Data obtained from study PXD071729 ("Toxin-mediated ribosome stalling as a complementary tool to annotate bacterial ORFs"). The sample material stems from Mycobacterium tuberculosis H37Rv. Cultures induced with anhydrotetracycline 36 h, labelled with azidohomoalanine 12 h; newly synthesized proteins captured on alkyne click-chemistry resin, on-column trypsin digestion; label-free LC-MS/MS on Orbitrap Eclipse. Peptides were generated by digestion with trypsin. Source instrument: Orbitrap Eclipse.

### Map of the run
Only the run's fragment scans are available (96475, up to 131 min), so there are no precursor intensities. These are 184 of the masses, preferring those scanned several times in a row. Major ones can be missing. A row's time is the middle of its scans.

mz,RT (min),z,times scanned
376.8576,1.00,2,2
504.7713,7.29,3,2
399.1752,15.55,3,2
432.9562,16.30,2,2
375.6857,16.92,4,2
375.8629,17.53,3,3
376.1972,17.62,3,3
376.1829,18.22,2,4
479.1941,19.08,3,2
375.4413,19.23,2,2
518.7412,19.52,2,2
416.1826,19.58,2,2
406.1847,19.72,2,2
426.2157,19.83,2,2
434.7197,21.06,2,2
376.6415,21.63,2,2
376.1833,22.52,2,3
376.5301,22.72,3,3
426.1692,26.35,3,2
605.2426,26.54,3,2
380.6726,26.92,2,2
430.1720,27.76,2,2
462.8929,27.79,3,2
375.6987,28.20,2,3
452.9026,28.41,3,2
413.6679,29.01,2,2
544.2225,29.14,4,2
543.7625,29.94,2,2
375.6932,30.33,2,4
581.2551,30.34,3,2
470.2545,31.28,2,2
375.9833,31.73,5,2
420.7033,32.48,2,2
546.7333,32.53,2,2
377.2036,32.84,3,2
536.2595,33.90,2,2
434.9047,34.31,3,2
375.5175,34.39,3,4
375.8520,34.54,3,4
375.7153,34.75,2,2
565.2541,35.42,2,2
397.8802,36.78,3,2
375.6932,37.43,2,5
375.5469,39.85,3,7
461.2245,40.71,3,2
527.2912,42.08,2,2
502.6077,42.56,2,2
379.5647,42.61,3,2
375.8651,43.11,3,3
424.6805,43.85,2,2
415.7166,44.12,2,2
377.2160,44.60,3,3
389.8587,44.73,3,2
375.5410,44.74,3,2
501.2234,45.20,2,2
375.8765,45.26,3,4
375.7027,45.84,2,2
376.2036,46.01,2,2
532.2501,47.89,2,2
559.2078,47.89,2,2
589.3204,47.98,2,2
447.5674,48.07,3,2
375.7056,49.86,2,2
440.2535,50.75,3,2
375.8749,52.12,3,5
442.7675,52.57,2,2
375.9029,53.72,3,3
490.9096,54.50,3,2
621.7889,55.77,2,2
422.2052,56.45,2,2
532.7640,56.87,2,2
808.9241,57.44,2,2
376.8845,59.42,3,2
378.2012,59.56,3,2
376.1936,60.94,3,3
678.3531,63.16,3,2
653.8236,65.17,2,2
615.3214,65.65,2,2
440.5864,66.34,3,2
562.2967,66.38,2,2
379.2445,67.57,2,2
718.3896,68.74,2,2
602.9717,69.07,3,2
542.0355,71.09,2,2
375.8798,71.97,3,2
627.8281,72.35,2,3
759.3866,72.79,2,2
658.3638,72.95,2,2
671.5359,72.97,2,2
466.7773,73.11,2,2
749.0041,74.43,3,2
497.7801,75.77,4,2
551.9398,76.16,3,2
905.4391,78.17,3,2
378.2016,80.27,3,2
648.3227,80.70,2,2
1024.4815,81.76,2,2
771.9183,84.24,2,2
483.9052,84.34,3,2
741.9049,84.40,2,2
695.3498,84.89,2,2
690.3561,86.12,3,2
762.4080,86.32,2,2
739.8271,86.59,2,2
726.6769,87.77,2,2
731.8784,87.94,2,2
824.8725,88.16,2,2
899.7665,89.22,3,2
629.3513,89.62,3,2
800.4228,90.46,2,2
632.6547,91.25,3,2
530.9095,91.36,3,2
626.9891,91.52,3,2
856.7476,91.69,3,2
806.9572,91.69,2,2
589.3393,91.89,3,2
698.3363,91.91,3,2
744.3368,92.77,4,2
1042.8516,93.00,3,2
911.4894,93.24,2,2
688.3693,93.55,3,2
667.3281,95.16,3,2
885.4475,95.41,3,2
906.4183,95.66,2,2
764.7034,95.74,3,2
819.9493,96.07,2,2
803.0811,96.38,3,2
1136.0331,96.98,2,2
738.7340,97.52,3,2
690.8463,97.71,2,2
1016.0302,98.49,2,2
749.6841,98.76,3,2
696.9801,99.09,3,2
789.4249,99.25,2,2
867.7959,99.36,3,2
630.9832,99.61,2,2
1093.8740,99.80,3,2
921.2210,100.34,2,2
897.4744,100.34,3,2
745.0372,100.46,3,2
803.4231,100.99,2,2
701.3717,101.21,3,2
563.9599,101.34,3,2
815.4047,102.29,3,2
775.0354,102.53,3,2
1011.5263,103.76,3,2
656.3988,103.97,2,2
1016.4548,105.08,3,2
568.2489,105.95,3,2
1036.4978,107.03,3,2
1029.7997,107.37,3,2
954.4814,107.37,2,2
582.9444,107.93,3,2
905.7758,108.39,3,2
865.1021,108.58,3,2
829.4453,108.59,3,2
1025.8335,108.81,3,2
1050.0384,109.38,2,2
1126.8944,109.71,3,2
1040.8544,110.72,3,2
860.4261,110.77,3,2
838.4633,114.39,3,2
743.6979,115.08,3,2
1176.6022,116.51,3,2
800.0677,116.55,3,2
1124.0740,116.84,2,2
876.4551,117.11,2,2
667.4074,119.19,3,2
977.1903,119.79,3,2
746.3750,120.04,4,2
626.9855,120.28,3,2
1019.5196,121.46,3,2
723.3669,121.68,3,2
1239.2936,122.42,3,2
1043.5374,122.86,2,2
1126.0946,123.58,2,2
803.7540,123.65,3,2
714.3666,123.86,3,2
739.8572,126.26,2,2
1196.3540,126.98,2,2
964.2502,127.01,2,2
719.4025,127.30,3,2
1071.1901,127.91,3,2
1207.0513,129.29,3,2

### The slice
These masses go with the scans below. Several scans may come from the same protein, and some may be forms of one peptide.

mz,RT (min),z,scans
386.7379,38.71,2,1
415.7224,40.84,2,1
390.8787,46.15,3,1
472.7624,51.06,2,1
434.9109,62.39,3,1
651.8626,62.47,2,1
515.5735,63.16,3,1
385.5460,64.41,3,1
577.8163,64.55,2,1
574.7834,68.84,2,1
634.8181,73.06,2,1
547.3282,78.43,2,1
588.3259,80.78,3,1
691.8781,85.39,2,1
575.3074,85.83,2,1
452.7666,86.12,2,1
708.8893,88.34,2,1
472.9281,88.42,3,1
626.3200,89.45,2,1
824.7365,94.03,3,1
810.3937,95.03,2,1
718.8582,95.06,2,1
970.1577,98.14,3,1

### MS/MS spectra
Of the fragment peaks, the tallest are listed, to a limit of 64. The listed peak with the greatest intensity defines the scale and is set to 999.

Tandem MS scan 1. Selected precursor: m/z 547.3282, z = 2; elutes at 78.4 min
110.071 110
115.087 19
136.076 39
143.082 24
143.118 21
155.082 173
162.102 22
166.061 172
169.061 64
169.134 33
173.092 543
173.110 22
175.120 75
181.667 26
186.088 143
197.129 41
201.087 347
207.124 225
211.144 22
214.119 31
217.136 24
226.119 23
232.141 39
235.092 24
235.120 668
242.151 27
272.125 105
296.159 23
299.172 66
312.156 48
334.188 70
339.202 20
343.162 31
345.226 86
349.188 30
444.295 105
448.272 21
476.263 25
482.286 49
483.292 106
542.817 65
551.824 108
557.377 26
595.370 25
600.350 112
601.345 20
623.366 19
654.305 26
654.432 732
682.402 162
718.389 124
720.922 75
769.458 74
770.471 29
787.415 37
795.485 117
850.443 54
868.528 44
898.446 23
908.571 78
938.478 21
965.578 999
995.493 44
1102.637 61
Rank 1: GQLLSLHLGR
Est. probability: 90%
Protein: Acyl-CoA dehydrogenase FadE7 (fadE7, P95208)
Interpreted peaks:
110.071 110 immonium H
115.087 19 none
136.076 39 none
143.082 24 none
143.118 21 none
155.082 173 none
162.102 22 none
166.061 172 none
169.061 64 b2-NH3
169.134 33 none
173.092 543 none
173.110 22 none
175.120 75 y1
181.667 26 none
186.088 143 b2
197.129 41 none
201.087 347 none
207.124 225 none
211.144 22 none
214.119 31 none
217.136 24 none
226.119 23 none
232.141 39 y2
235.092 24 none
235.120 668 none
242.151 27 none
272.125 105 none
296.159 23 none
299.172 66 b3
312.156 48 none
334.188 70 none
339.202 20 none
343.162 31 none
345.226 86 y3
349.188 30 none
444.295 105 none
448.272 21 none
476.263 25 none
482.286 49 y4
483.292 106 none
542.817 65 none
551.824 108 none
557.377 26 none
595.370 25 y5
600.350 112 none
601.345 20 none
623.366 19 none
654.305 26 none
654.432 732 none
682.402 162 y6
718.389 124 none
720.922 75 none
769.458 74 none
770.471 29 none
787.415 37 none
795.485 117 y7
850.443 54 none
868.528 44 none
898.446 23 none
908.571 78 y8
938.478 21 none
965.578 999 none
995.493 44 none
1102.637 61 none
Probably mixed in: AEAAVPHPVDPIVLGR, charge 3, m/z 547.64; its peaks: b2 201.09, b3 272.13, b4 343.16, y4 444.30, y5 557.38, y6 654.43, y7 769.46, y8 868.53, y9 965.58, y10 1102.64

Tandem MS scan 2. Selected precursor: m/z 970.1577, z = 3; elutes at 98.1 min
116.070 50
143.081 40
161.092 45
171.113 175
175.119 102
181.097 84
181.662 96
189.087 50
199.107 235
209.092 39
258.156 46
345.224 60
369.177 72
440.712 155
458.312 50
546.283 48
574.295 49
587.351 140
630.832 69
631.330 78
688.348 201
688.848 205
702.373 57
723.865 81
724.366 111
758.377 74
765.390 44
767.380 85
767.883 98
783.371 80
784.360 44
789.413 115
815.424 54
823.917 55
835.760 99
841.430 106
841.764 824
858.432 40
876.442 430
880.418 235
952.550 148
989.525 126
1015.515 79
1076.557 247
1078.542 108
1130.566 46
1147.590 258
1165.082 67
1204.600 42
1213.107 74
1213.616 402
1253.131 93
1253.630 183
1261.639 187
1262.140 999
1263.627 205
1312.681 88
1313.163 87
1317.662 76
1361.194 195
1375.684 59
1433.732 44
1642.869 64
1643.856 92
Rank 1: STPTPPALDRDDPLGLDASLSSDEIAVR
Est. probability: 99%
Protein: Acyl-CoA dehydrogenase FadE7 (fadE7, P95208)
Interpreted peaks:
116.070 50 none
143.081 40 none
161.092 45 a2
171.113 175 none
175.119 102 y1
181.097 84 none
181.662 96 none
189.087 50 b2
199.107 235 none
209.092 39 none
258.156 46 none
345.224 60 y3
369.177 72 b4-H2O
440.712 155 none
458.312 50 y4
546.283 48 none
574.295 49 y11 2+
587.351 140 y5
630.832 69 none
631.330 78 none
688.348 201 y13 2+
688.848 205 y13 2+ M+1
702.373 57 y6
723.865 81 none
724.366 111 none
758.377 74 b15-H2O 2+
765.390 44 none
767.380 85 b15 2+
767.883 98 b15 2+ M+1
783.371 80 none
784.360 44 none
789.413 115 y7
815.424 54 b16-NH3 2+
823.917 55 b16 2+
835.760 99 none
841.430 106 none
841.764 824 none
858.432 40 y8-H2O
876.442 430 y8
880.418 235 none
952.550 148 none
989.525 126 y9
1015.515 79 none
1076.557 247 y10
1078.542 108 none
1130.566 46 y11-NH3
1147.590 258 y11
1165.082 67 none
1204.600 42 y23-NH3 2+
1213.107 74 y23 2+
1213.616 402 none
1253.131 93 y24-NH3 2+
1253.630 183 y24-NH3 2+ M+1
1261.639 187 y24 2+
1262.140 999 none
1263.627 205 none
1312.681 88 none
1313.163 87 none
1317.662 76 none
1361.194 195 none
1375.684 59 y13
1433.732 44 none
1642.869 64 y16
1643.856 92 none

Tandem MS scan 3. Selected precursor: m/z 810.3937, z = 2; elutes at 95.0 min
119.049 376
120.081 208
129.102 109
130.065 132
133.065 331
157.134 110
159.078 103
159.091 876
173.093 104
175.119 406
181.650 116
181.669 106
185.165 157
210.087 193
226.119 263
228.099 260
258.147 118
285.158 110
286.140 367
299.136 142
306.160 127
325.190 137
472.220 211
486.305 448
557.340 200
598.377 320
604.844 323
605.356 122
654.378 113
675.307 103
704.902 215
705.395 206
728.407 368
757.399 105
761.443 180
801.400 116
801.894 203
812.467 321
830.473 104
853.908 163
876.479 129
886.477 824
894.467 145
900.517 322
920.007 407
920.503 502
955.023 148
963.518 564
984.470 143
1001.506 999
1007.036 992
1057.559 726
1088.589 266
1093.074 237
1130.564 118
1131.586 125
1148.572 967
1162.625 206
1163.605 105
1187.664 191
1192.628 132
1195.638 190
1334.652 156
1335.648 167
Rank 1: DGLWFDGTGNAPLTR
Est. probability: 99%
Protein: Uncharacterized protein Rv2913c (Rv2913c, P9WJH9)
Interpreted peaks:
119.049 376 none
120.081 208 immonium F
129.102 109 none
130.065 132 none
133.065 331 none
157.134 110 none
159.078 103 none
159.091 876 immonium W
173.093 104 none
175.119 406 y1
181.650 116 none
181.669 106 none
185.165 157 none
210.087 193 none
226.119 263 none
228.099 260 none
258.147 118 a3
285.158 110 none
286.140 367 b3
299.136 142 none
306.160 127 none
325.190 137 none
472.220 211 b4
486.305 448 y4
557.340 200 y5
598.377 320 none
604.844 323 none
605.356 122 none
654.378 113 none
675.307 103 none
704.902 215 none
705.395 206 none
728.407 368 y7
757.399 105 none
761.443 180 none
801.400 116 none
801.894 203 none
812.467 321 none
830.473 104 none
853.908 163 none
876.479 129 none
886.477 824 y9
894.467 145 none
900.517 322 none
920.007 407 none
920.503 502 none
955.023 148 none
963.518 564 none
984.470 143 y10-NH3
1001.506 999 y10
1007.036 992 none
1057.559 726 none
1088.589 266 none
1093.074 237 none
1130.564 118 y11-H2O
1131.586 125 none
1148.572 967 y11
1162.625 206 none
1163.605 105 none
1187.664 191 none
1192.628 132 none
1195.638 190 none
1334.652 156 y12
1335.648 167 y12 M+1

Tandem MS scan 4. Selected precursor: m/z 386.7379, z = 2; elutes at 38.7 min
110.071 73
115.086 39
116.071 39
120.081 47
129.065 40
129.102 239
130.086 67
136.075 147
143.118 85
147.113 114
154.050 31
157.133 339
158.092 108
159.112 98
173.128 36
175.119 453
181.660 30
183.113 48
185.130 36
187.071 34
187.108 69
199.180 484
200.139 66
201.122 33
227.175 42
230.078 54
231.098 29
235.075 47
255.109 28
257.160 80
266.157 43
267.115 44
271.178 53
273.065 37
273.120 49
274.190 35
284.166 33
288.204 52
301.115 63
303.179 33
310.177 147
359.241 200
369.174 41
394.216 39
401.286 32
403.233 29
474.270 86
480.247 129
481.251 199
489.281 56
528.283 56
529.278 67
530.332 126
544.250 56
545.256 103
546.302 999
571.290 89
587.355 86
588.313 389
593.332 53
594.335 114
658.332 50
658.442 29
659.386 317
Rank 1: LLGSQVR
Est. probability: 98%
Protein: Uncharacterized protein Rv2913c (Rv2913c, P9WJH9)
Interpreted peaks:
110.071 73 none
115.086 39 none
116.071 39 none
120.081 47 none
129.065 40 none
129.102 239 none
130.086 67 none
136.075 147 none
143.118 85 none
147.113 114 none
154.050 31 none
157.133 339 none
158.092 108 y1-NH3
159.112 98 none
173.128 36 none
175.119 453 y1
181.660 30 none
183.113 48 none
185.130 36 none
187.071 34 none
187.108 69 none
199.180 484 a2
200.139 66 none
201.122 33 none
227.175 42 b2
230.078 54 none
231.098 29 none
235.075 47 none
255.109 28 internal GSQ-H2O
257.160 80 y2-NH3
266.157 43 none
267.115 44 none
271.178 53 none
273.065 37 none
273.120 49 internal GSQ
274.190 35 y2
284.166 33 none
288.204 52 none
301.115 63 none
303.179 33 none
310.177 147 none
359.241 200 none
369.174 41 none
394.216 39 none
401.286 32 none
403.233 29 none
474.270 86 none
480.247 129 none
481.251 199 none
489.281 56 y4
528.283 56 y5-H2O
529.278 67 y5-NH3
530.332 126 none
544.250 56 none
545.256 103 none
546.302 999 y5
571.290 89 none
587.355 86 none
588.313 389 none
593.332 53 none
594.335 114 none
658.332 50 none
658.442 29 none
659.386 317 y6

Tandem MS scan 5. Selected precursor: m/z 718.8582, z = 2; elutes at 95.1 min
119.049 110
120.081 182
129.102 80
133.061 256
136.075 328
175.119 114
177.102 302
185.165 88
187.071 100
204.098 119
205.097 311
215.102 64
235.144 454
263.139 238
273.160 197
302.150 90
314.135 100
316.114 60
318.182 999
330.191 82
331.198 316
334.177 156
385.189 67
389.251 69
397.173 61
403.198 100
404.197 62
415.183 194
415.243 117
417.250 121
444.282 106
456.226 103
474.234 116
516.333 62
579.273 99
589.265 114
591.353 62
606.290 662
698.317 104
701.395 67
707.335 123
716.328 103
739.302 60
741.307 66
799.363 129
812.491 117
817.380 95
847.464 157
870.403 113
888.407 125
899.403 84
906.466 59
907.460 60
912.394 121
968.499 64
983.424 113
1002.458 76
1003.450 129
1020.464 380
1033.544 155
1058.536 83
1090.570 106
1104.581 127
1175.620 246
Rank 1: GFIVPTDTPGFTAN
Est. probability: 99%
Protein: Acyl-CoA dehydrogenase FadE7 (fadE7, P95208)
Interpreted peaks:
119.049 110 none
120.081 182 immonium F
129.102 80 none
133.061 256 y1
136.075 328 none
175.119 114 none
177.102 302 a2
185.165 88 none
187.071 100 y2-NH3
204.098 119 y2
205.097 311 b2
215.102 64 none
235.144 454 none
263.139 238 none
273.160 197 none
302.150 90 internal PGF
314.135 100 internal PTD
316.114 60 none
318.182 999 b3
330.191 82 none
331.198 316 none
334.177 156 none
385.189 67 none
389.251 69 none
397.173 61 none
403.198 100 internal TPGF
404.197 62 none
415.183 194 internal PTDT
415.243 117 none
417.250 121 b4
444.282 106 none
456.226 103 none
474.234 116 internal PGFTA
516.333 62 none
579.273 99 none
589.265 114 y6-NH3
591.353 62 none
606.290 662 y6
698.317 104 none
701.395 67 none
707.335 123 y7
716.328 103 none
739.302 60 none
741.307 66 none
799.363 129 none
812.491 117 none
817.380 95 none
847.464 157 none
870.403 113 none
888.407 125 none
899.403 84 none
906.466 59 none
907.460 60 none
912.394 121 none
968.499 64 none
983.424 113 none
1002.458 76 y10-H2O
1003.450 129 none
1020.464 380 y10
1033.544 155 none
1058.536 83 none
1090.570 106 none
1104.581 127 none
1175.620 246 none

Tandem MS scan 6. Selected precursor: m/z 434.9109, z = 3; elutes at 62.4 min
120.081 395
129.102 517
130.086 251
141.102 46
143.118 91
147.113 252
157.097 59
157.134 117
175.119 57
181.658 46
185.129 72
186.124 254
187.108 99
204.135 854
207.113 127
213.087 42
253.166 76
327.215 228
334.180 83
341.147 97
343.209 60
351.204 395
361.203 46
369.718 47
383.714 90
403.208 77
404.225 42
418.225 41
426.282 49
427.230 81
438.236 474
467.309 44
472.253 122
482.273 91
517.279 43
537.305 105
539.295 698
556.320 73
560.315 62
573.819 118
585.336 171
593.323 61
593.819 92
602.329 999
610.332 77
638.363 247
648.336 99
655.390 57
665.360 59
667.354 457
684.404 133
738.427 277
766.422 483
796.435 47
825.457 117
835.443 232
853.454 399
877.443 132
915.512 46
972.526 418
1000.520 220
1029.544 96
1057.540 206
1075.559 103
Rank 1: VGLRPDQVSFGK
Est. probability: 99%
Protein: Acyl-CoA dehydrogenase FadE7 (fadE7, P95208)
Interpreted peaks:
120.081 395 immonium F
129.102 517 a2
130.086 251 y1-NH3
141.102 46 none
143.118 91 none
147.113 252 y1
157.097 59 b2
157.134 117 none
175.119 57 none
181.658 46 none
185.129 72 none
186.124 254 y2-H2O
187.108 99 y2-NH3
204.135 854 y2
207.113 127 none
213.087 42 internal PD
253.166 76 b5-H2O 2+
327.215 228 internal GLR
334.180 83 y3-NH3
341.147 97 internal PDQ
343.209 60 none
351.204 395 y3
361.203 46 none
369.718 47 none
383.714 90 b7 2+
403.208 77 none
404.225 42 none
418.225 41 none
426.282 49 b4
427.230 81 none
438.236 474 y4
467.309 44 none
472.253 122 none
482.273 91 internal LRPD
517.279 43 y9 2+
537.305 105 y5
539.295 698 none
556.320 73 none
560.315 62 none
573.819 118 y10 2+
585.336 171 none
593.323 61 y11-H2O 2+
593.819 92 y11-NH3 2+
602.329 999 y11 2+
610.332 77 none
638.363 247 b6
648.336 99 y6-NH3
655.390 57 none
665.360 59 y6
667.354 457 none
684.404 133 none
738.427 277 a7
766.422 483 b7
796.435 47 none
825.457 117 none
835.443 232 none
853.454 399 none
877.443 132 y8
915.512 46 none
972.526 418 none
1000.520 220 none
1029.544 96 none
1057.540 206 none
1075.559 103 none

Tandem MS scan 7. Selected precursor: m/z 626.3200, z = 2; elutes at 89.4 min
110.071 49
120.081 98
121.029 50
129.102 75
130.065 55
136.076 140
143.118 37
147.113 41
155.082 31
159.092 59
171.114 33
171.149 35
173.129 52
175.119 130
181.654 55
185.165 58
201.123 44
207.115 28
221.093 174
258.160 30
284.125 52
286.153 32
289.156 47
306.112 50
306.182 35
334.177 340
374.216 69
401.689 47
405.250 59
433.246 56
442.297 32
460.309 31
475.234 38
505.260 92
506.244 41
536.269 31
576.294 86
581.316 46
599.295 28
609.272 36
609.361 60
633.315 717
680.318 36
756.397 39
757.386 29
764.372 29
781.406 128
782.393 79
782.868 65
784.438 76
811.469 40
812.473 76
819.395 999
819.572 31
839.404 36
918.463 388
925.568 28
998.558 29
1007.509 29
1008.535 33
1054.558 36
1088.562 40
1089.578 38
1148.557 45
Rank 1: YGIVWGAMGAAR
Est. probability: 99%
Protein: Acyl-CoA dehydrogenase FadE7 (fadE7, P95208)
Interpreted peaks:
110.071 49 none
120.081 98 none
121.029 50 none
129.102 75 none
130.065 55 none
136.076 140 immonium Y
143.118 37 internal GI-CO
147.113 41 none
155.082 31 none
159.092 59 immonium W
171.114 33 internal GI
171.149 35 none
173.129 52 none
175.119 130 y1
181.654 55 none
185.165 58 none
201.123 44 none
207.115 28 none
221.093 174 b2
258.160 30 internal VW-CO
284.125 52 none
286.153 32 internal VW
289.156 47 none
306.112 50 none
306.182 35 a3
334.177 340 b3
374.216 69 y4
401.689 47 y8-NH3 2+
405.250 59 a4
433.246 56 b4
442.297 32 none
460.309 31 none
475.234 38 none
505.260 92 y5
506.244 41 none
536.269 31 none
576.294 86 y6
581.316 46 none
599.295 28 none
609.272 36 none
609.361 60 none
633.315 717 y7
680.318 36 none
756.397 39 none
757.386 29 none
764.372 29 none
781.406 128 none
782.393 79 none
782.868 65 none
784.438 76 none
811.469 40 none
812.473 76 none
819.395 999 y8
819.572 31 none
839.404 36 none
918.463 388 y9
925.568 28 none
998.558 29 none
1007.509 29 none
1008.535 33 none
1054.558 36 none
1088.562 40 y11
1089.578 38 none
1148.557 45 none

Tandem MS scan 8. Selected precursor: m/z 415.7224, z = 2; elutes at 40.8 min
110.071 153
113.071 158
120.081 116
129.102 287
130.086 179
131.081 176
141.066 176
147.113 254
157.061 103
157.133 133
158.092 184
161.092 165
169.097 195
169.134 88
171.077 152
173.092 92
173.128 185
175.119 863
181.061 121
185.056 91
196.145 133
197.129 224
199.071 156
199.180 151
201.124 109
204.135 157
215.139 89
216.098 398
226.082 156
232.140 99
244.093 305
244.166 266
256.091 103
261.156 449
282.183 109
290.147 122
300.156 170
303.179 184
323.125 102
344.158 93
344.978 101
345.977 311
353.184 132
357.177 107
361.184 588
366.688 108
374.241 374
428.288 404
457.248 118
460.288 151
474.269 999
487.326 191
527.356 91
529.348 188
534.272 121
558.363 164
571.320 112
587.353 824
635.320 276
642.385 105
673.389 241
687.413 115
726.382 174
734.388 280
Rank 1: NELLADR
Est. probability: 99%
Protein: Uncharacterized protein Rv2913c (Rv2913c, P9WJH9)
Interpreted peaks:
110.071 153 none
113.071 158 none
120.081 116 none
129.102 287 none
130.086 179 none
131.081 176 none
141.066 176 none
147.113 254 none
157.061 103 none
157.133 133 none
158.092 184 y1-NH3
161.092 165 none
169.097 195 none
169.134 88 none
171.077 152 none
173.092 92 none
173.128 185 none
175.119 863 y1
181.061 121 none
185.056 91 none
196.145 133 none
197.129 224 none
199.071 156 none
199.180 151 none
201.124 109 none
204.135 157 none
215.139 89 none
216.098 398 a2
226.082 156 b2-H2O
232.140 99 none
244.093 305 b2
244.166 266 none
256.091 103 none
261.156 449 none
282.183 109 none
290.147 122 y2
300.156 170 internal LAD
303.179 184 none
323.125 102 none
344.158 93 y3-NH3
344.978 101 none
345.977 311 none
353.184 132 none
357.177 107 b3
361.184 588 y3
366.688 108 none
374.241 374 none
428.288 404 none
457.248 118 none
460.288 151 none
474.269 999 y4
487.326 191 none
527.356 91 none
529.348 188 none
534.272 121 none
558.363 164 none
571.320 112 none
587.353 824 y5
635.320 276 none
642.385 105 none
673.389 241 none
687.413 115 none
726.382 174 none
734.388 280 none

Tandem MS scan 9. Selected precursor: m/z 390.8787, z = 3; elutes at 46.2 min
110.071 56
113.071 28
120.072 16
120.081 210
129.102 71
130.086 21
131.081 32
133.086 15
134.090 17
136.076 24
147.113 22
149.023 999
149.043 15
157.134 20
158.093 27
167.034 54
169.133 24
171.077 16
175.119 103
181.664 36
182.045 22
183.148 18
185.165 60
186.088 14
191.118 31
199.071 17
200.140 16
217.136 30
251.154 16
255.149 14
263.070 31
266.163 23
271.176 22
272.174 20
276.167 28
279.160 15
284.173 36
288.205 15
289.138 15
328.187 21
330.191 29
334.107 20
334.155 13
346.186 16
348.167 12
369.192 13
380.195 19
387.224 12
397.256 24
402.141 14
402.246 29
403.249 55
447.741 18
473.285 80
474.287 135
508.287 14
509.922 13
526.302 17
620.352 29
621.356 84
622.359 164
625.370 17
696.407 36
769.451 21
Rank 1: LVDM[+15.9949]AVELHK
Est. probability: 90%
Protein: Acyl-CoA dehydrogenase FadE7 (fadE7, P95208)
Interpreted peaks:
110.071 56 immonium H
113.071 28 none
120.072 16 none
120.081 210 none
129.102 71 y1-H2O
130.086 21 y1-NH3
131.081 32 none
133.086 15 none
134.090 17 none
136.076 24 none
147.113 22 y1
149.023 999 none
149.043 15 none
157.134 20 none
158.093 27 none
167.034 54 none
169.133 24 none
171.077 16 none
175.119 103 none
181.664 36 none
182.045 22 none
183.148 18 none
185.165 60 a2
186.088 14 none
191.118 31 none
199.071 17 none
200.140 16 none
217.136 30 none
251.154 16 none
255.149 14 none
263.070 31 none
266.163 23 y2-H2O
271.176 22 none
272.174 20 none
276.167 28 none
279.160 15 none
284.173 36 y2
288.205 15 none
289.138 15 none
328.187 21 b3
330.191 29 none
334.107 20 none
334.155 13 none
346.186 16 none
348.167 12 none
369.192 13 none
380.195 19 none
387.224 12 none
397.256 24 y3
402.141 14 none
402.246 29 none
403.249 55 none
447.741 18 none
473.285 80 none
474.287 135 none
508.287 14 y4-H2O
509.922 13 none
526.302 17 y4
620.352 29 none
621.356 84 none
622.359 164 none
625.370 17 y5
696.407 36 y6
769.451 21 none

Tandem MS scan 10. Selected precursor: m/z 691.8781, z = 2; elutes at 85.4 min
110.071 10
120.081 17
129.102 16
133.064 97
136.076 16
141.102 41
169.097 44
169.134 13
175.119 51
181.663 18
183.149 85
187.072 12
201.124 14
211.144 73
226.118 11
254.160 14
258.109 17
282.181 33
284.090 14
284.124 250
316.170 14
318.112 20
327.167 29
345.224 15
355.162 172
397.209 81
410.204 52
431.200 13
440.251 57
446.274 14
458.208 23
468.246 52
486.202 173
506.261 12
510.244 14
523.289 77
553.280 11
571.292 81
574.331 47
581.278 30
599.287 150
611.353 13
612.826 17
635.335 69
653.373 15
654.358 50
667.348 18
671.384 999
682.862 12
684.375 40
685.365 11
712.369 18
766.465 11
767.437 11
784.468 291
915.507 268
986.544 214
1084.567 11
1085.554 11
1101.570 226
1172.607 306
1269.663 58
Rank 1: LPADAMLPGATGLR
Est. probability: 99%
Protein: Acyl-CoA dehydrogenase FadE7 (fadE7, P95208)
Interpreted peaks:
110.071 10 none
120.081 17 none
129.102 16 none
133.064 97 none
136.076 16 none
141.102 41 internal PA-CO
169.097 44 internal PA
169.134 13 none
175.119 51 y1
181.663 18 none
183.149 85 a2
187.072 12 internal AD
201.124 14 none
211.144 73 b2
226.118 11 internal PGA
254.160 14 none
258.109 17 internal ADA
282.181 33 b3
284.090 14 none
284.124 250 internal PAD
316.170 14 internal AML
318.112 20 internal DAM
327.167 29 internal PGAT
345.224 15 y3
355.162 172 internal PADA
397.209 81 b4
410.204 52 none
431.200 13 none
440.251 57 a5
446.274 14 y4
458.208 23 none
468.246 52 b5
486.202 173 internal PADAM
506.261 12 none
510.244 14 none
523.289 77 none
553.280 11 none
571.292 81 a6
574.331 47 y6
581.278 30 b6-H2O
599.287 150 b6
611.353 13 none
612.826 17 none
635.335 69 y13 2+
653.373 15 y7-H2O
654.358 50 y7-NH3
667.348 18 none
671.384 999 y7
682.862 12 none
684.375 40 a7
685.365 11 none
712.369 18 b7
766.465 11 none
767.437 11 y8-NH3
784.468 291 y8
915.507 268 y9
986.544 214 y10
1084.567 11 none
1085.554 11 none
1101.570 226 y11
1172.607 306 y12
1269.663 58 y13

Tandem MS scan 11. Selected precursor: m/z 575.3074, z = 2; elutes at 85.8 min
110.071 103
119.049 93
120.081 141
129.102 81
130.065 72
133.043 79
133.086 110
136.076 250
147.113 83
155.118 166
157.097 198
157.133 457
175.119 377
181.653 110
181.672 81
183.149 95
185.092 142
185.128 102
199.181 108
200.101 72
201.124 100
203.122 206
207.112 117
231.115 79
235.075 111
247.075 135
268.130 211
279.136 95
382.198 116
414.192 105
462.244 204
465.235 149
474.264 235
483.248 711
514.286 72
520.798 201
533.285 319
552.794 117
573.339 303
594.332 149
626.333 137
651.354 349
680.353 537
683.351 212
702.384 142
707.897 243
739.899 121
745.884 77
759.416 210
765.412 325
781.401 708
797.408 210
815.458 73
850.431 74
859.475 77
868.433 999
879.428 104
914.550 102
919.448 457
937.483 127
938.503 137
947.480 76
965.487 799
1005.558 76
Rank 1: ALPSTFATWR
Est. probability: 99%
Protein: Uncharacterized protein Rv2913c (Rv2913c, P9WJH9)
Interpreted peaks:
110.071 103 none
119.049 93 none
120.081 141 immonium F
129.102 81 none
130.065 72 none
133.043 79 none
133.086 110 none
136.076 250 none
147.113 83 none
155.118 166 none
157.097 198 internal PS-CO
157.133 457 a2
175.119 377 y1
181.653 110 none
181.672 81 none
183.149 95 none
185.092 142 internal PS
185.128 102 b2
199.181 108 none
200.101 72 none
201.124 100 none
203.122 206 none
207.112 117 none
231.115 79 none
235.075 111 none
247.075 135 none
268.130 211 none
279.136 95 none
382.198 116 y6-H2O 2+
414.192 105 none
462.244 204 y3
465.235 149 none
474.264 235 none
483.248 711 y8 2+
514.286 72 none
520.798 201 none
533.285 319 y4
552.794 117 none
573.339 303 none
594.332 149 none
626.333 137 none
651.354 349 none
680.353 537 y5
683.351 212 none
702.384 142 none
707.897 243 none
739.899 121 none
745.884 77 none
759.416 210 none
765.412 325 none
781.401 708 y6
797.408 210 none
815.458 73 none
850.431 74 none
859.475 77 none
868.433 999 y7
879.428 104 none
914.550 102 none
919.448 457 none
937.483 127 none
938.503 137 none
947.480 76 y8-H2O
965.487 799 y8
1005.558 76 none

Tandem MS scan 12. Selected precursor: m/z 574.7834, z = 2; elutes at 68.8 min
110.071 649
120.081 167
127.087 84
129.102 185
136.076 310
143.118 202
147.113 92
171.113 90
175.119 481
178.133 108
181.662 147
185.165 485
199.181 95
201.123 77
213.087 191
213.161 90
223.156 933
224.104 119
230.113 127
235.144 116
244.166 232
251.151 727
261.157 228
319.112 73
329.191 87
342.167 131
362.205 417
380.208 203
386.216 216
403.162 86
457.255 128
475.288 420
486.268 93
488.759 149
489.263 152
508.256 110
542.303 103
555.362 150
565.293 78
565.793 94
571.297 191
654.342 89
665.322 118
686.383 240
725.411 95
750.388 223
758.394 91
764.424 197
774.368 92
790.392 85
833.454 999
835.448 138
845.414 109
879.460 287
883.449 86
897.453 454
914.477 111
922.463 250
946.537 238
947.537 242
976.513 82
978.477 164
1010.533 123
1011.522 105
Rank 1: DGPDW[+3.9949]VITGGK
Est. probability: 40%
Other candidates: none of these, 60%
Protein: Acyl-CoA dehydrogenase FadE7 (fadE7, P95208), if the peptide is right
Interpreted peaks:
110.071 649 none
120.081 167 none
127.087 84 none
129.102 185 y1-H2O
136.076 310 none
143.118 202 none
147.113 92 y1
171.113 90 none
175.119 481 none
178.133 108 none
181.662 147 none
185.165 485 none
199.181 95 none
201.123 77 none
213.087 191 none
213.161 90 none
223.156 933 none
224.104 119 none
230.113 127 none
235.144 116 none
244.166 232 none
251.151 727 none
261.157 228 y3
319.112 73 none
329.191 87 none
342.167 131 none
362.205 417 y4
380.208 203 none
386.216 216 none
403.162 86 none
457.255 128 none
475.288 420 y5
486.268 93 none
488.759 149 y9 2+
489.263 152 y9 2+ M+1
508.256 110 none
542.303 103 none
555.362 150 none
565.293 78 none
565.793 94 none
571.297 191 none
654.342 89 none
665.322 118 none
686.383 240 none
725.411 95 none
750.388 223 none
758.394 91 none
764.424 197 none
774.368 92 none
790.392 85 none
833.454 999 none
835.448 138 none
845.414 109 none
879.460 287 y8
883.449 86 none
897.453 454 none
914.477 111 none
922.463 250 none
946.537 238 none
947.537 242 none
976.513 82 y9
978.477 164 none
1010.533 123 none
1011.522 105 none

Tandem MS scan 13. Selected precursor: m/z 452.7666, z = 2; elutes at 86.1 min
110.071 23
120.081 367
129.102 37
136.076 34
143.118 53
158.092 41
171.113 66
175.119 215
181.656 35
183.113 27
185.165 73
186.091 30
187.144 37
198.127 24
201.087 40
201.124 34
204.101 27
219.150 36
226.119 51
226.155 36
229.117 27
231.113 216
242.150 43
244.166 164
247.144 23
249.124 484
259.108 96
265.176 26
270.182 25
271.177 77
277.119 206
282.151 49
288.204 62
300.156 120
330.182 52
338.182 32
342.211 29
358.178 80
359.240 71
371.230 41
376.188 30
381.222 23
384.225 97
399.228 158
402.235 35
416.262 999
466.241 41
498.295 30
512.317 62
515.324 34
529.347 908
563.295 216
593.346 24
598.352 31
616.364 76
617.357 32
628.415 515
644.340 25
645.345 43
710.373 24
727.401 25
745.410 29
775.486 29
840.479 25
Rank 1: EFVLGALR
Est. probability: 99%
Protein: Uncharacterized protein Rv2913c (Rv2913c, P9WJH9)
Interpreted peaks:
110.071 23 none
120.081 367 immonium F
129.102 37 none
136.076 34 none
143.118 53 none
158.092 41 y1-NH3
171.113 66 none
175.119 215 y1
181.656 35 none
183.113 27 none
185.165 73 none
186.091 30 none
187.144 37 none
198.127 24 none
201.087 40 none
201.124 34 none
204.101 27 none
219.150 36 internal FV-CO
226.119 51 none
226.155 36 none
229.117 27 none
231.113 216 none
242.150 43 internal LGA
244.166 164 none
247.144 23 internal FV
249.124 484 a2
259.108 96 b2-H2O
265.176 26 y5 2+
270.182 25 internal VLG
271.177 77 y2-NH3
277.119 206 b2
282.151 49 none
288.204 62 y2
300.156 120 none
330.182 52 none
338.182 32 none
342.211 29 y3-NH3
358.178 80 b3-H2O
359.240 71 y3
371.230 41 none
376.188 30 b3
381.222 23 none
384.225 97 none
399.228 158 none
402.235 35 none
416.262 999 y4
466.241 41 none
498.295 30 none
512.317 62 y5-NH3
515.324 34 none
529.347 908 y5
563.295 216 none
593.346 24 none
598.352 31 none
616.364 76 none
617.357 32 none
628.415 515 y6
644.340 25 none
645.345 43 none
710.373 24 none
727.401 25 none
745.410 29 none
775.486 29 y7
840.479 25 none
Probably mixed in: VAEVVLETLGTPK, charge 3, m/z 452.60; its peaks: b2 171.11, y2 244.17, b3 300.16, b4 399.23, y4 402.24, b5 498.30, y6 616.36, y7 745.41

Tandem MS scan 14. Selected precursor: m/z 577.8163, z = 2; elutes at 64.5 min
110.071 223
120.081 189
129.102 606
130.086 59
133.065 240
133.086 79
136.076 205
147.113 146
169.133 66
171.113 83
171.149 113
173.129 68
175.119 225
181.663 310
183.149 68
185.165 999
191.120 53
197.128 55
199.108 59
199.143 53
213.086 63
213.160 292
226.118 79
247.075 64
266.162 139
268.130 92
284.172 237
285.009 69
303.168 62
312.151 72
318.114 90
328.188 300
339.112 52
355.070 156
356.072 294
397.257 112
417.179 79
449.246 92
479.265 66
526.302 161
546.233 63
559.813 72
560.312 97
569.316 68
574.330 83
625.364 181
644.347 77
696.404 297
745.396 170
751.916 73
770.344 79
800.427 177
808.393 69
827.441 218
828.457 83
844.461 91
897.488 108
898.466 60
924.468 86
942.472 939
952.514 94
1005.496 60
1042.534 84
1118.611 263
Relative to scan 9, this peptide measures about 16.00 Da lighter. Recurring here: scan 9's b3, y1, y2, y3, y4, y5 and y6.
Rank 1: LVDMAVELHK
Est. probability: 99%
Protein: Acyl-CoA dehydrogenase FadE7 (fadE7, P95208)
Interpreted peaks:
110.071 223 immonium H
120.081 189 none
129.102 606 y1-H2O
130.086 59 y1-NH3
133.065 240 none
133.086 79 none
136.076 205 none
147.113 146 y1
169.133 66 none
171.113 83 internal AV
171.149 113 none
173.129 68 none
175.119 225 none
181.663 310 none
183.149 68 none
185.165 999 a2
191.120 53 none
197.128 55 none
199.108 59 none
199.143 53 none
213.086 63 none
213.160 292 b2
226.118 79 none
247.075 64 internal DM
266.162 139 y2-H2O
268.130 92 none
284.172 237 y2
285.009 69 none
303.168 62 none
312.151 72 none
318.114 90 internal DMA
328.188 300 b3
339.112 52 none
355.070 156 none
356.072 294 none
397.257 112 y3
417.179 79 internal VDMA
449.246 92 none
479.265 66 internal VELH
526.302 161 y4
546.233 63 none
559.813 72 none
560.312 97 none
569.316 68 none
574.330 83 none
625.364 181 y5
644.347 77 none
696.404 297 y6
745.396 170 none
751.916 73 none
770.344 79 none
800.427 177 none
808.393 69 none
827.441 218 y7
828.457 83 none
844.461 91 none
897.488 108 none
898.466 60 none
924.468 86 y8-H2O
942.472 939 y8
952.514 94 none
1005.496 60 none
1042.534 84 none
1118.611 263 none

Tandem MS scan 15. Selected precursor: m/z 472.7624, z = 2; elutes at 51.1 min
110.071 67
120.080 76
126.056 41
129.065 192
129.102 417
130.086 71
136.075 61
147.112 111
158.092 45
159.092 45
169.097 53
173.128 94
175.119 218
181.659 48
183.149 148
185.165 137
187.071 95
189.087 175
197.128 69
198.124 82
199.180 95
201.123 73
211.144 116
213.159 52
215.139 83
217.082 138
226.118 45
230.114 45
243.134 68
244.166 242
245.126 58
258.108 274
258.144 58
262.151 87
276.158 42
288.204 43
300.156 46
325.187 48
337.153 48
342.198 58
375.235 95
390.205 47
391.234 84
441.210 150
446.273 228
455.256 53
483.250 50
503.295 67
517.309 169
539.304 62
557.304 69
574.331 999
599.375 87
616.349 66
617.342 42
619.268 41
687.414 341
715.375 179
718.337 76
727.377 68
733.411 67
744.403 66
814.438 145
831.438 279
Rank 1: AGELGAALSR
Est. probability: 99%
Protein: Uncharacterized protein Rv2913c (Rv2913c, P9WJH9)
Interpreted peaks:
110.071 67 none
120.080 76 none
126.056 41 none
129.065 192 b2
129.102 417 none
130.086 71 none
136.075 61 none
147.112 111 none
158.092 45 y1-NH3
159.092 45 none
169.097 53 none
173.128 94 none
175.119 218 y1
181.659 48 none
183.149 148 none
185.165 137 none
187.071 95 none
189.087 175 none
197.128 69 none
198.124 82 none
199.180 95 none
201.123 73 none
211.144 116 none
213.159 52 none
215.139 83 none
217.082 138 none
226.118 45 none
230.114 45 a3
243.134 68 none
244.166 242 none
245.126 58 y2-NH3
258.108 274 b3
258.144 58 none
262.151 87 y2
276.158 42 none
288.204 43 none
300.156 46 internal GEL
325.187 48 none
337.153 48 none
342.198 58 none
375.235 95 y3
390.205 47 none
391.234 84 none
441.210 150 none
446.273 228 y4
455.256 53 none
483.250 50 none
503.295 67 none
517.309 169 y5
539.304 62 none
557.304 69 y6-NH3
574.331 999 y6
599.375 87 none
616.349 66 none
617.342 42 none
619.268 41 none
687.414 341 y7
715.375 179 none
718.337 76 none
727.377 68 none
733.411 67 none
744.403 66 none
814.438 145 none
831.438 279 none

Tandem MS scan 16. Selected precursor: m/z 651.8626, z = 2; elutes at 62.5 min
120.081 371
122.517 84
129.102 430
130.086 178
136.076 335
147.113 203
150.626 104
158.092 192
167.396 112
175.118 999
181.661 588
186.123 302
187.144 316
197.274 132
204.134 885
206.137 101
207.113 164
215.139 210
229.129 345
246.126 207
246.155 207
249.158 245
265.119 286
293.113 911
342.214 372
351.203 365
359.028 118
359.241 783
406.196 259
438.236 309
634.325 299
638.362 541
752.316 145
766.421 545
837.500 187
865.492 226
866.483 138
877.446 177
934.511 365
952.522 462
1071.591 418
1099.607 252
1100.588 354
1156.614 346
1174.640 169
The same neutral mass as scan 6, in a different charge state and at about the same time. Shared peaks include that scan's b6, b7, y1, y2, y3, y4 and y8.
Rank 1: VGLRPDQVSFGK
Est. probability: 99%
Protein: Acyl-CoA dehydrogenase FadE7 (fadE7, P95208)
Interpreted peaks:
120.081 371 immonium F
122.517 84 none
129.102 430 a2
130.086 178 y1-NH3
136.076 335 none
147.113 203 y1
150.626 104 none
158.092 192 none
167.396 112 none
175.118 999 none
181.661 588 none
186.123 302 y2-H2O
187.144 316 none
197.274 132 none
204.134 885 y2
206.137 101 none
207.113 164 none
215.139 210 none
229.129 345 none
246.126 207 none
246.155 207 none
249.158 245 none
265.119 286 none
293.113 911 none
342.214 372 none
351.203 365 y3
359.028 118 none
359.241 783 none
406.196 259 none
438.236 309 y4
634.325 299 none
638.362 541 b6
752.316 145 none
766.421 545 b7
837.500 187 a8
865.492 226 b8
866.483 138 none
877.446 177 y8
934.511 365 b9-H2O
952.522 462 b9
1071.591 418 none
1099.607 252 none
1100.588 354 none
1156.614 346 b11
1174.640 169 none

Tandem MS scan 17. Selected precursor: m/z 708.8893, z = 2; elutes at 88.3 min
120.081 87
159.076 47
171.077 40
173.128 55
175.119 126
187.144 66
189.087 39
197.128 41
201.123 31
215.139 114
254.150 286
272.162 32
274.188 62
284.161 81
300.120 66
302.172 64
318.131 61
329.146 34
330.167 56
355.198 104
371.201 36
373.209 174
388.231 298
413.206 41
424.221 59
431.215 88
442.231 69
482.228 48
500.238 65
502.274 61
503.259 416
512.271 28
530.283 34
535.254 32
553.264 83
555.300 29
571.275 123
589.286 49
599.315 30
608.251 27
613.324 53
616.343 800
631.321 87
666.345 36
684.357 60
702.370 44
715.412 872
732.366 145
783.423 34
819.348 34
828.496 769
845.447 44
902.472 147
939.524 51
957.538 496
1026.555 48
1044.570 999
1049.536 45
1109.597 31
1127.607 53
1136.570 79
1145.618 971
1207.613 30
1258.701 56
Rank 1: ASITSELVLDNVR
Est. probability: 99%
Protein: Acyl-CoA dehydrogenase FadE7 (fadE7, P95208)
Interpreted peaks:
120.081 87 none
159.076 47 b2
171.077 40 internal TS-H2O
173.128 55 internal SI-CO
175.119 126 y1
187.144 66 internal IT-CO
189.087 39 internal TS
197.128 41 internal IT-H2O
201.123 31 internal SI
215.139 114 internal IT
254.150 286 b3-H2O
272.162 32 b3
274.188 62 y2
284.161 81 internal SIT-H2O
300.120 66 internal TSE-H2O
302.172 64 internal SIT
318.131 61 internal TSE
329.146 34 internal DNV
330.167 56 internal SEL
355.198 104 b4-H2O
371.201 36 y3-NH3
373.209 174 b4
388.231 298 y3
413.206 41 none
424.221 59 none
431.215 88 internal ITSE
442.231 69 b5-H2O
482.228 48 none
500.238 65 none
502.274 61 none
503.259 416 y4
512.271 28 none
530.283 34 none
535.254 32 none
553.264 83 none
555.300 29 none
571.275 123 b6-H2O
589.286 49 b6
599.315 30 y5-NH3
608.251 27 none
613.324 53 none
616.343 800 y5
631.321 87 none
666.345 36 none
684.357 60 b7-H2O
702.370 44 b7
715.412 872 y6
732.366 145 none
783.423 34 b8-H2O
819.348 34 none
828.496 769 y7
845.447 44 none
902.472 147 none
939.524 51 y8-H2O
957.538 496 y8
1026.555 48 y9-H2O
1044.570 999 y9
1049.536 45 none
1109.597 31 none
1127.607 53 y10-H2O
1136.570 79 none
1145.618 971 y10
1207.613 30 none
1258.701 56 y11
Probably mixed in: ATFC[+57.0215]QPNVASFGLTEQQAR, charge 3, m/z 709.01; its peaks: y4 502.27, b5 608.25, y5 631.32, y6 732.37, b7 819.35, y7 845.45, y8 902.47, y9 1049.54, y10 1136.57, y11 1207.61

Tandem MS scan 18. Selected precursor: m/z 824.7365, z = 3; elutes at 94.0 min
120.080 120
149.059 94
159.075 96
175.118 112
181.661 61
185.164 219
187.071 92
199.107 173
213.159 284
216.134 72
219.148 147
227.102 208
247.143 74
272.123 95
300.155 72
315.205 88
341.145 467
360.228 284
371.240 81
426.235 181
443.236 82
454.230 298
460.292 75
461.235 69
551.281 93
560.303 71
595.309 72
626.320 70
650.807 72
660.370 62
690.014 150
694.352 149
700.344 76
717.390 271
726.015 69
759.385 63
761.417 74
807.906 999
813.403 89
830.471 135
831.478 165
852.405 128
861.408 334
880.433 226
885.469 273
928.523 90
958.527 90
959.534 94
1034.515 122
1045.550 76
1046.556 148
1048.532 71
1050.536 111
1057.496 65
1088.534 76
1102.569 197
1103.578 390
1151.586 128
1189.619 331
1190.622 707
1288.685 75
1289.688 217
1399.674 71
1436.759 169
Rank 1: DGVVATVAAGALDETGC[+57.0215]PEVVDAAGK
Est. probability: 60%
Other candidates: none of these, 40%
Protein: Uncharacterized protein Rv2913c (Rv2913c, P9WJH9), if the peptide is right
Interpreted peaks:
120.080 120 none
149.059 94 none
159.075 96 none
175.118 112 none
181.661 61 none
185.164 219 none
187.071 92 none
199.107 173 none
213.159 284 none
216.134 72 none
219.148 147 none
227.102 208 none
247.143 74 none
272.123 95 b3
300.155 72 none
315.205 88 none
341.145 467 none
360.228 284 none
371.240 81 none
426.235 181 none
443.236 82 y9 2+
454.230 298 none
460.292 75 none
461.235 69 y5
551.281 93 none
560.303 71 y6
595.309 72 none
626.320 70 none
650.807 72 none
660.370 62 none
690.014 150 none
694.352 149 none
700.344 76 none
717.390 271 none
726.015 69 none
759.385 63 none
761.417 74 none
807.906 999 none
813.403 89 none
830.471 135 none
831.478 165 none
852.405 128 none
861.408 334 none
880.433 226 none
885.469 273 y9
928.523 90 none
958.527 90 none
959.534 94 none
1034.515 122 none
1045.550 76 none
1046.556 148 none
1048.532 71 none
1050.536 111 none
1057.496 65 none
1088.534 76 none
1102.569 197 none
1103.578 390 none
1151.586 128 none
1189.619 331 none
1190.622 707 none
1288.685 75 none
1289.688 217 none
1399.674 71 none
1436.759 169 none
Probably mixed in: IVFVSGSQLGAELATR, charge 2, m/z 824.46; its peaks: y1 175.12, b2 213.16, b3 360.23, y6 660.37, y7 717.39, y8 830.47, y9 958.53, y12 1189.62, y13 1288.69

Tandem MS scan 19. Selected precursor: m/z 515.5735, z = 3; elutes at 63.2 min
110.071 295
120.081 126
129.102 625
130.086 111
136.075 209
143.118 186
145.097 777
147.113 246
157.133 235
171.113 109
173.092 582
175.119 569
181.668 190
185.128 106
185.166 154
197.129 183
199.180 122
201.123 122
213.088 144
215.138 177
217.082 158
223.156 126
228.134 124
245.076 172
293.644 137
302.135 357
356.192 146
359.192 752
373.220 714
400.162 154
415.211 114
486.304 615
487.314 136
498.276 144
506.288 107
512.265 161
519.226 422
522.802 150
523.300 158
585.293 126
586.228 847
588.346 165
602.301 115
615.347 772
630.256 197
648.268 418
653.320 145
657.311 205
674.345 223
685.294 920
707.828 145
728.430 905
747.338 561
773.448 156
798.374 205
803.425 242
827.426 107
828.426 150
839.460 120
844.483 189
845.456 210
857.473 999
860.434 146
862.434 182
Rank 1: DFHDAVIVEC[+57.0215]PDK
Est. probability: 99%
Protein: Uncharacterized protein Rv2913c (Rv2913c, P9WJH9)
Interpreted peaks:
110.071 295 immonium H
120.081 126 immonium F
129.102 625 y1-H2O
130.086 111 y1-NH3
136.075 209 none
143.118 186 none
145.097 777 none
147.113 246 y1
157.133 235 none
171.113 109 none
173.092 582 none
175.119 569 none
181.668 190 none
185.128 106 none
185.166 154 none
197.129 183 none
199.180 122 none
201.123 122 none
213.088 144 none
215.138 177 none
217.082 158 none
223.156 126 none
228.134 124 none
245.076 172 none
293.644 137 none
302.135 357 none
356.192 146 none
359.192 752 y3
373.220 714 none
400.162 154 b3
415.211 114 none
486.304 615 none
487.314 136 none
498.276 144 none
506.288 107 none
512.265 161 none
519.226 422 y4
522.802 150 none
523.300 158 none
585.293 126 none
586.228 847 b5
588.346 165 none
602.301 115 none
615.347 772 none
630.256 197 y5-H2O
648.268 418 y5
653.320 145 none
657.311 205 none
674.345 223 none
685.294 920 b6
707.828 145 none
728.430 905 none
747.338 561 y6
773.448 156 none
798.374 205 b7
803.425 242 none
827.426 107 none
828.426 150 none
839.460 120 none
844.483 189 none
845.456 210 none
857.473 999 none
860.434 146 y7
862.434 182 none

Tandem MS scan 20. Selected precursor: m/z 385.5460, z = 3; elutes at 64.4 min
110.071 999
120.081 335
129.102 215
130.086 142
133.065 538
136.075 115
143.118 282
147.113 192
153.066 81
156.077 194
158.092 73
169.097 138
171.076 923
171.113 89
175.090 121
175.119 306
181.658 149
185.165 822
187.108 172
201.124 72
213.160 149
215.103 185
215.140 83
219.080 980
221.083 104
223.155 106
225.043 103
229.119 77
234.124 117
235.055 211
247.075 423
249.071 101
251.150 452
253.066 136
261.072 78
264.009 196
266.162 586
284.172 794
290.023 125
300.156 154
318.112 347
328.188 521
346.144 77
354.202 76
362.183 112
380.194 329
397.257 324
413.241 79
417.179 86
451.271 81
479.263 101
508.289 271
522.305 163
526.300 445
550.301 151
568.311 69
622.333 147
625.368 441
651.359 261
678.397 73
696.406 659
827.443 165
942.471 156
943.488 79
The same neutral mass as scan 14, in a different charge state and at about the same time. The peaks in common include scan 14's y1, y2, y3, y4, y5, y6, y7 and y8.
Rank 1: LVDMAVELHK
Est. probability: 99%
Protein: Acyl-CoA dehydrogenase FadE7 (fadE7, P95208)
Interpreted peaks:
110.071 999 immonium H
120.081 335 none
129.102 215 y1-H2O
130.086 142 y1-NH3
133.065 538 none
136.075 115 none
143.118 282 none
147.113 192 y1
153.066 81 none
156.077 194 none
158.092 73 none
169.097 138 none
171.076 923 none
171.113 89 none
175.090 121 none
175.119 306 none
181.658 149 none
185.165 822 a2
187.108 172 none
201.124 72 none
213.160 149 b2
215.103 185 none
215.140 83 none
219.080 980 none
221.083 104 none
223.155 106 none
225.043 103 none
229.119 77 none
234.124 117 none
235.055 211 none
247.075 423 none
249.071 101 none
251.150 452 none
253.066 136 none
261.072 78 none
264.009 196 none
266.162 586 y2-H2O
284.172 794 y2
290.023 125 none
300.156 154 internal AVE
318.112 347 internal DMA
328.188 521 b3
346.144 77 internal VDM
354.202 76 none
362.183 112 internal ELH-H2O
380.194 329 internal ELH
397.257 324 y3
413.241 79 internal AVEL
417.179 86 internal VDMA
451.271 81 none
479.263 101 internal VELH
508.289 271 y4-H2O
522.305 163 none
526.300 445 y4
550.301 151 none
568.311 69 none
622.333 147 none
625.368 441 y5
651.359 261 none
678.397 73 y6-H2O
696.406 659 y6
827.443 165 y7
942.471 156 y8
943.488 79 none

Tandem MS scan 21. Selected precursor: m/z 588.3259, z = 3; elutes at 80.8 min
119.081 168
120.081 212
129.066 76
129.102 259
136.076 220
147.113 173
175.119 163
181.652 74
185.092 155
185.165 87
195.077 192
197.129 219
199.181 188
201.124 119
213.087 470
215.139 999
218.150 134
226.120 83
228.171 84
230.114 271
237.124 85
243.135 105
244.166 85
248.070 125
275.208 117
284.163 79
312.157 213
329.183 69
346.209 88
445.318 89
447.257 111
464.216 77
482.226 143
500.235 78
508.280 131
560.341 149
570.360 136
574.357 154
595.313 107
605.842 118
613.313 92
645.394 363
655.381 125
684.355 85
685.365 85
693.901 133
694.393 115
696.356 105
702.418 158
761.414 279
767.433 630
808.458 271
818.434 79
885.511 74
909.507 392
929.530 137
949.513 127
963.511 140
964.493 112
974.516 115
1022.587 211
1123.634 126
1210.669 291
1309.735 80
Rank 1: TQFGRPIAGFQLTQAK
Est. probability: 99%
Protein: Acyl-CoA dehydrogenase FadE7 (fadE7, P95208)
Interpreted peaks:
119.081 168 none
120.081 212 immonium F
129.066 76 none
129.102 259 y1-H2O
136.076 220 none
147.113 173 y1
175.119 163 none
181.652 74 none
185.092 155 none
185.165 87 none
195.077 192 none
197.129 219 none
199.181 188 none
201.124 119 y2-NH3
213.087 470 b2-NH3
215.139 999 none
218.150 134 y2
226.120 83 none
228.171 84 none
230.114 271 b2
237.124 85 none
243.135 105 none
244.166 85 none
248.070 125 none
275.208 117 none
284.163 79 none
312.157 213 none
329.183 69 y3-NH3
346.209 88 y3
445.318 89 none
447.257 111 y4
464.216 77 none
482.226 143 none
500.235 78 none
508.280 131 none
560.341 149 y5
570.360 136 none
574.357 154 none
595.313 107 none
605.842 118 none
613.313 92 none
645.394 363 none
655.381 125 none
684.355 85 none
685.365 85 none
693.901 133 y13 2+
694.393 115 none
696.356 105 none
702.418 158 none
761.414 279 none
767.433 630 y14 2+
808.458 271 none
818.434 79 y7-NH3
885.511 74 none
909.507 392 none
929.530 137 none
949.513 127 none
963.511 140 none
964.493 112 none
974.516 115 none
1022.587 211 none
1123.634 126 none
1210.669 291 none
1309.735 80 none
Probably mixed in: EIPDVSTLTYAEAVKK, charge 3, m/z 588.65; its peaks: b2 243.14, y2 275.21, y4 445.32, y5 574.36, y6 645.39, y7 808.46, y8 909.51, y9 1022.59, y10 1123.63, y11 1210.67, y12 1309.74

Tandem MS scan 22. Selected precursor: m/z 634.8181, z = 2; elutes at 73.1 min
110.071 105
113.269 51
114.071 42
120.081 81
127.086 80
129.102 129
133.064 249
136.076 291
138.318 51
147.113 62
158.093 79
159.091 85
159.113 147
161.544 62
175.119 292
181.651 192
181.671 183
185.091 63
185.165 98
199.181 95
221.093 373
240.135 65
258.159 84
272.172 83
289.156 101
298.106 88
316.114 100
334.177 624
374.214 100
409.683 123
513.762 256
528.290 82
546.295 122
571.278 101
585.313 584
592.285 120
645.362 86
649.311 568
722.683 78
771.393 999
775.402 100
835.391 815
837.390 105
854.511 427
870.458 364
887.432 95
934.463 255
Rank 1: YGIVWGAM[+15.9949]GAAR picked at isotope +1
Est. probability: 99%
Protein: Acyl-CoA dehydrogenase FadE7 (fadE7, P95208)
Interpreted peaks:
110.071 105 none
113.269 51 none
114.071 42 none
120.081 81 none
127.086 80 none
129.102 129 none
133.064 249 none
136.076 291 immonium Y
138.318 51 none
147.113 62 none
158.093 79 y1-NH3
159.091 85 immonium W
159.113 147 none
161.544 62 none
175.119 292 y1
181.651 192 none
181.671 183 none
185.091 63 none
185.165 98 none
199.181 95 none
221.093 373 b2
240.135 65 none
258.159 84 none
272.172 83 none
289.156 101 none
298.106 88 none
316.114 100 none
334.177 624 b3
374.214 100 y4
409.683 123 y8-NH3 2+
513.762 256 none
528.290 82 y6-CH4SO
546.295 122 none
571.278 101 none
585.313 584 y7-CH4SO
592.285 120 y6
645.362 86 none
649.311 568 y7
722.683 78 none
771.393 999 y8-CH4SO
775.402 100 none
835.391 815 y8
837.390 105 none
854.511 427 none
870.458 364 y9-CH4SO
887.432 95 none
934.463 255 y9

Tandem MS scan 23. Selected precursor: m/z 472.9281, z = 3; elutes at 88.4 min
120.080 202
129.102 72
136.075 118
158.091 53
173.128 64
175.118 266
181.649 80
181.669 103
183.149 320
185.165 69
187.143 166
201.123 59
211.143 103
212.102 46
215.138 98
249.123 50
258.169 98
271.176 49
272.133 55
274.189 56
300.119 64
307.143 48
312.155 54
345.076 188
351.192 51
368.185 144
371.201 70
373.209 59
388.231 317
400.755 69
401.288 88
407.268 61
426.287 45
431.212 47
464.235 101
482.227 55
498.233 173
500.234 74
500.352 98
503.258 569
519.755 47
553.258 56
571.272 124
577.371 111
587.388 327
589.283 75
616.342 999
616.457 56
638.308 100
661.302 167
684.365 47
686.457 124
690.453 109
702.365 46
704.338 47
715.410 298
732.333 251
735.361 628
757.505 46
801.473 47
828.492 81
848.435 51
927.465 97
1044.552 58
The same neutral mass as scan 17, at another charge and at about the same time. Shared peaks include that scan's b7, y1, y2, y3, y4, y5, y6 and y7.
Rank 1: ASITSELVLDNVR
Est. probability: 99%
Protein: Acyl-CoA dehydrogenase FadE7 (fadE7, P95208)
Interpreted peaks:
120.080 202 none
129.102 72 none
136.075 118 none
158.091 53 y1-NH3
173.128 64 none
175.118 266 y1
181.649 80 none
181.669 103 none
183.149 320 none
185.165 69 none
187.143 166 none
201.123 59 none
211.143 103 none
212.102 46 none
215.138 98 none
249.123 50 none
258.169 98 none
271.176 49 none
272.133 55 none
274.189 56 y2
300.119 64 none
307.143 48 none
312.155 54 none
345.076 188 none
351.192 51 none
368.185 144 none
371.201 70 y3-NH3
373.209 59 b4
388.231 317 y3
400.755 69 none
401.288 88 none
407.268 61 none
426.287 45 none
431.212 47 internal ITSE
464.235 101 none
482.227 55 none
498.233 173 none
500.234 74 none
500.352 98 none
503.258 569 y4
519.755 47 none
553.258 56 none
571.272 124 b6-H2O
577.371 111 none
587.388 327 none
589.283 75 b6
616.342 999 y5
616.457 56 none
638.308 100 none
661.302 167 none
684.365 47 b7-H2O
686.457 124 none
690.453 109 none
702.365 46 b7
704.338 47 none
715.410 298 y6
732.333 251 none
735.361 628 none
757.505 46 none
801.473 47 none
828.492 81 y7
848.435 51 none
927.465 97 none
1044.552 58 none

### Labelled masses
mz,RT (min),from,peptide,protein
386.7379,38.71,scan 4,LLGSQVR,Rv2913c
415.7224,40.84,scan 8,NELLADR,Rv2913c
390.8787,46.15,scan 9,LVDM[+15.9949]AVELHK,fadE7
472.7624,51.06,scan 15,AGELGAALSR,Rv2913c
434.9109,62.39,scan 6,VGLRPDQVSFGK,fadE7
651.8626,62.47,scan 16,VGLRPDQVSFGK,fadE7
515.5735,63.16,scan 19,DFHDAVIVEC[+57.0215]PDK,Rv2913c
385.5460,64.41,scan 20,LVDMAVELHK,fadE7
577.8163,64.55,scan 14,LVDMAVELHK,fadE7
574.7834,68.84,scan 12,DGPDW[+3.9949]VITGGK (only a guess),"fadE7, if the peptide is right"
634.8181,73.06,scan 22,YGIVWGAM[+15.9949]GAAR picked at isotope +1,fadE7
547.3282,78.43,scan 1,GQLLSLHLGR,fadE7
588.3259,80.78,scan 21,TQFGRPIAGFQLTQAK,fadE7
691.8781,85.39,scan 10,LPADAMLPGATGLR,fadE7
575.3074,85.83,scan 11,ALPSTFATWR,Rv2913c
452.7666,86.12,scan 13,EFVLGALR,Rv2913c
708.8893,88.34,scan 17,ASITSELVLDNVR,fadE7
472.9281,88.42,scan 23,ASITSELVLDNVR,fadE7
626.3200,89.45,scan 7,YGIVWGAMGAAR,fadE7
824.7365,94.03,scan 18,DGVVATVAAGALDETGC[+57.0215]PEVVDAAGK (uncertain),"Rv2913c, if the peptide is right"
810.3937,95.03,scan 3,DGLWFDGTGNAPLTR,Rv2913c
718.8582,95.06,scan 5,GFIVPTDTPGFTAN,fadE7
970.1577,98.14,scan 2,STPTPPALDRDDPLGLDASLSSDEIAVR,fadE7

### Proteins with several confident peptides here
- Scans 1, 2, 5, 6, 7, 9, 10, 14, 16, 17, 20, 21, 22 and 23: 9 peptides of Acyl-CoA dehydrogenase FadE7 (fadE7, P95208). These scans cover residues 2-29, 195-208, 218-244, 255-266, 280-315 and 320-331 of its 395 residues. Scan 12 may belong here too.
- Scans 3, 4, 8, 11, 13, 15 and 19: 7 peptides of Uncharacterized protein Rv2913c (Rv2913c, P9WJH9). These scans cover residues 22-36, 131-138, 230-239, 314-320, 359-365, 388-400 and 600-609 of its 611 residues. Scan 18 may belong here too.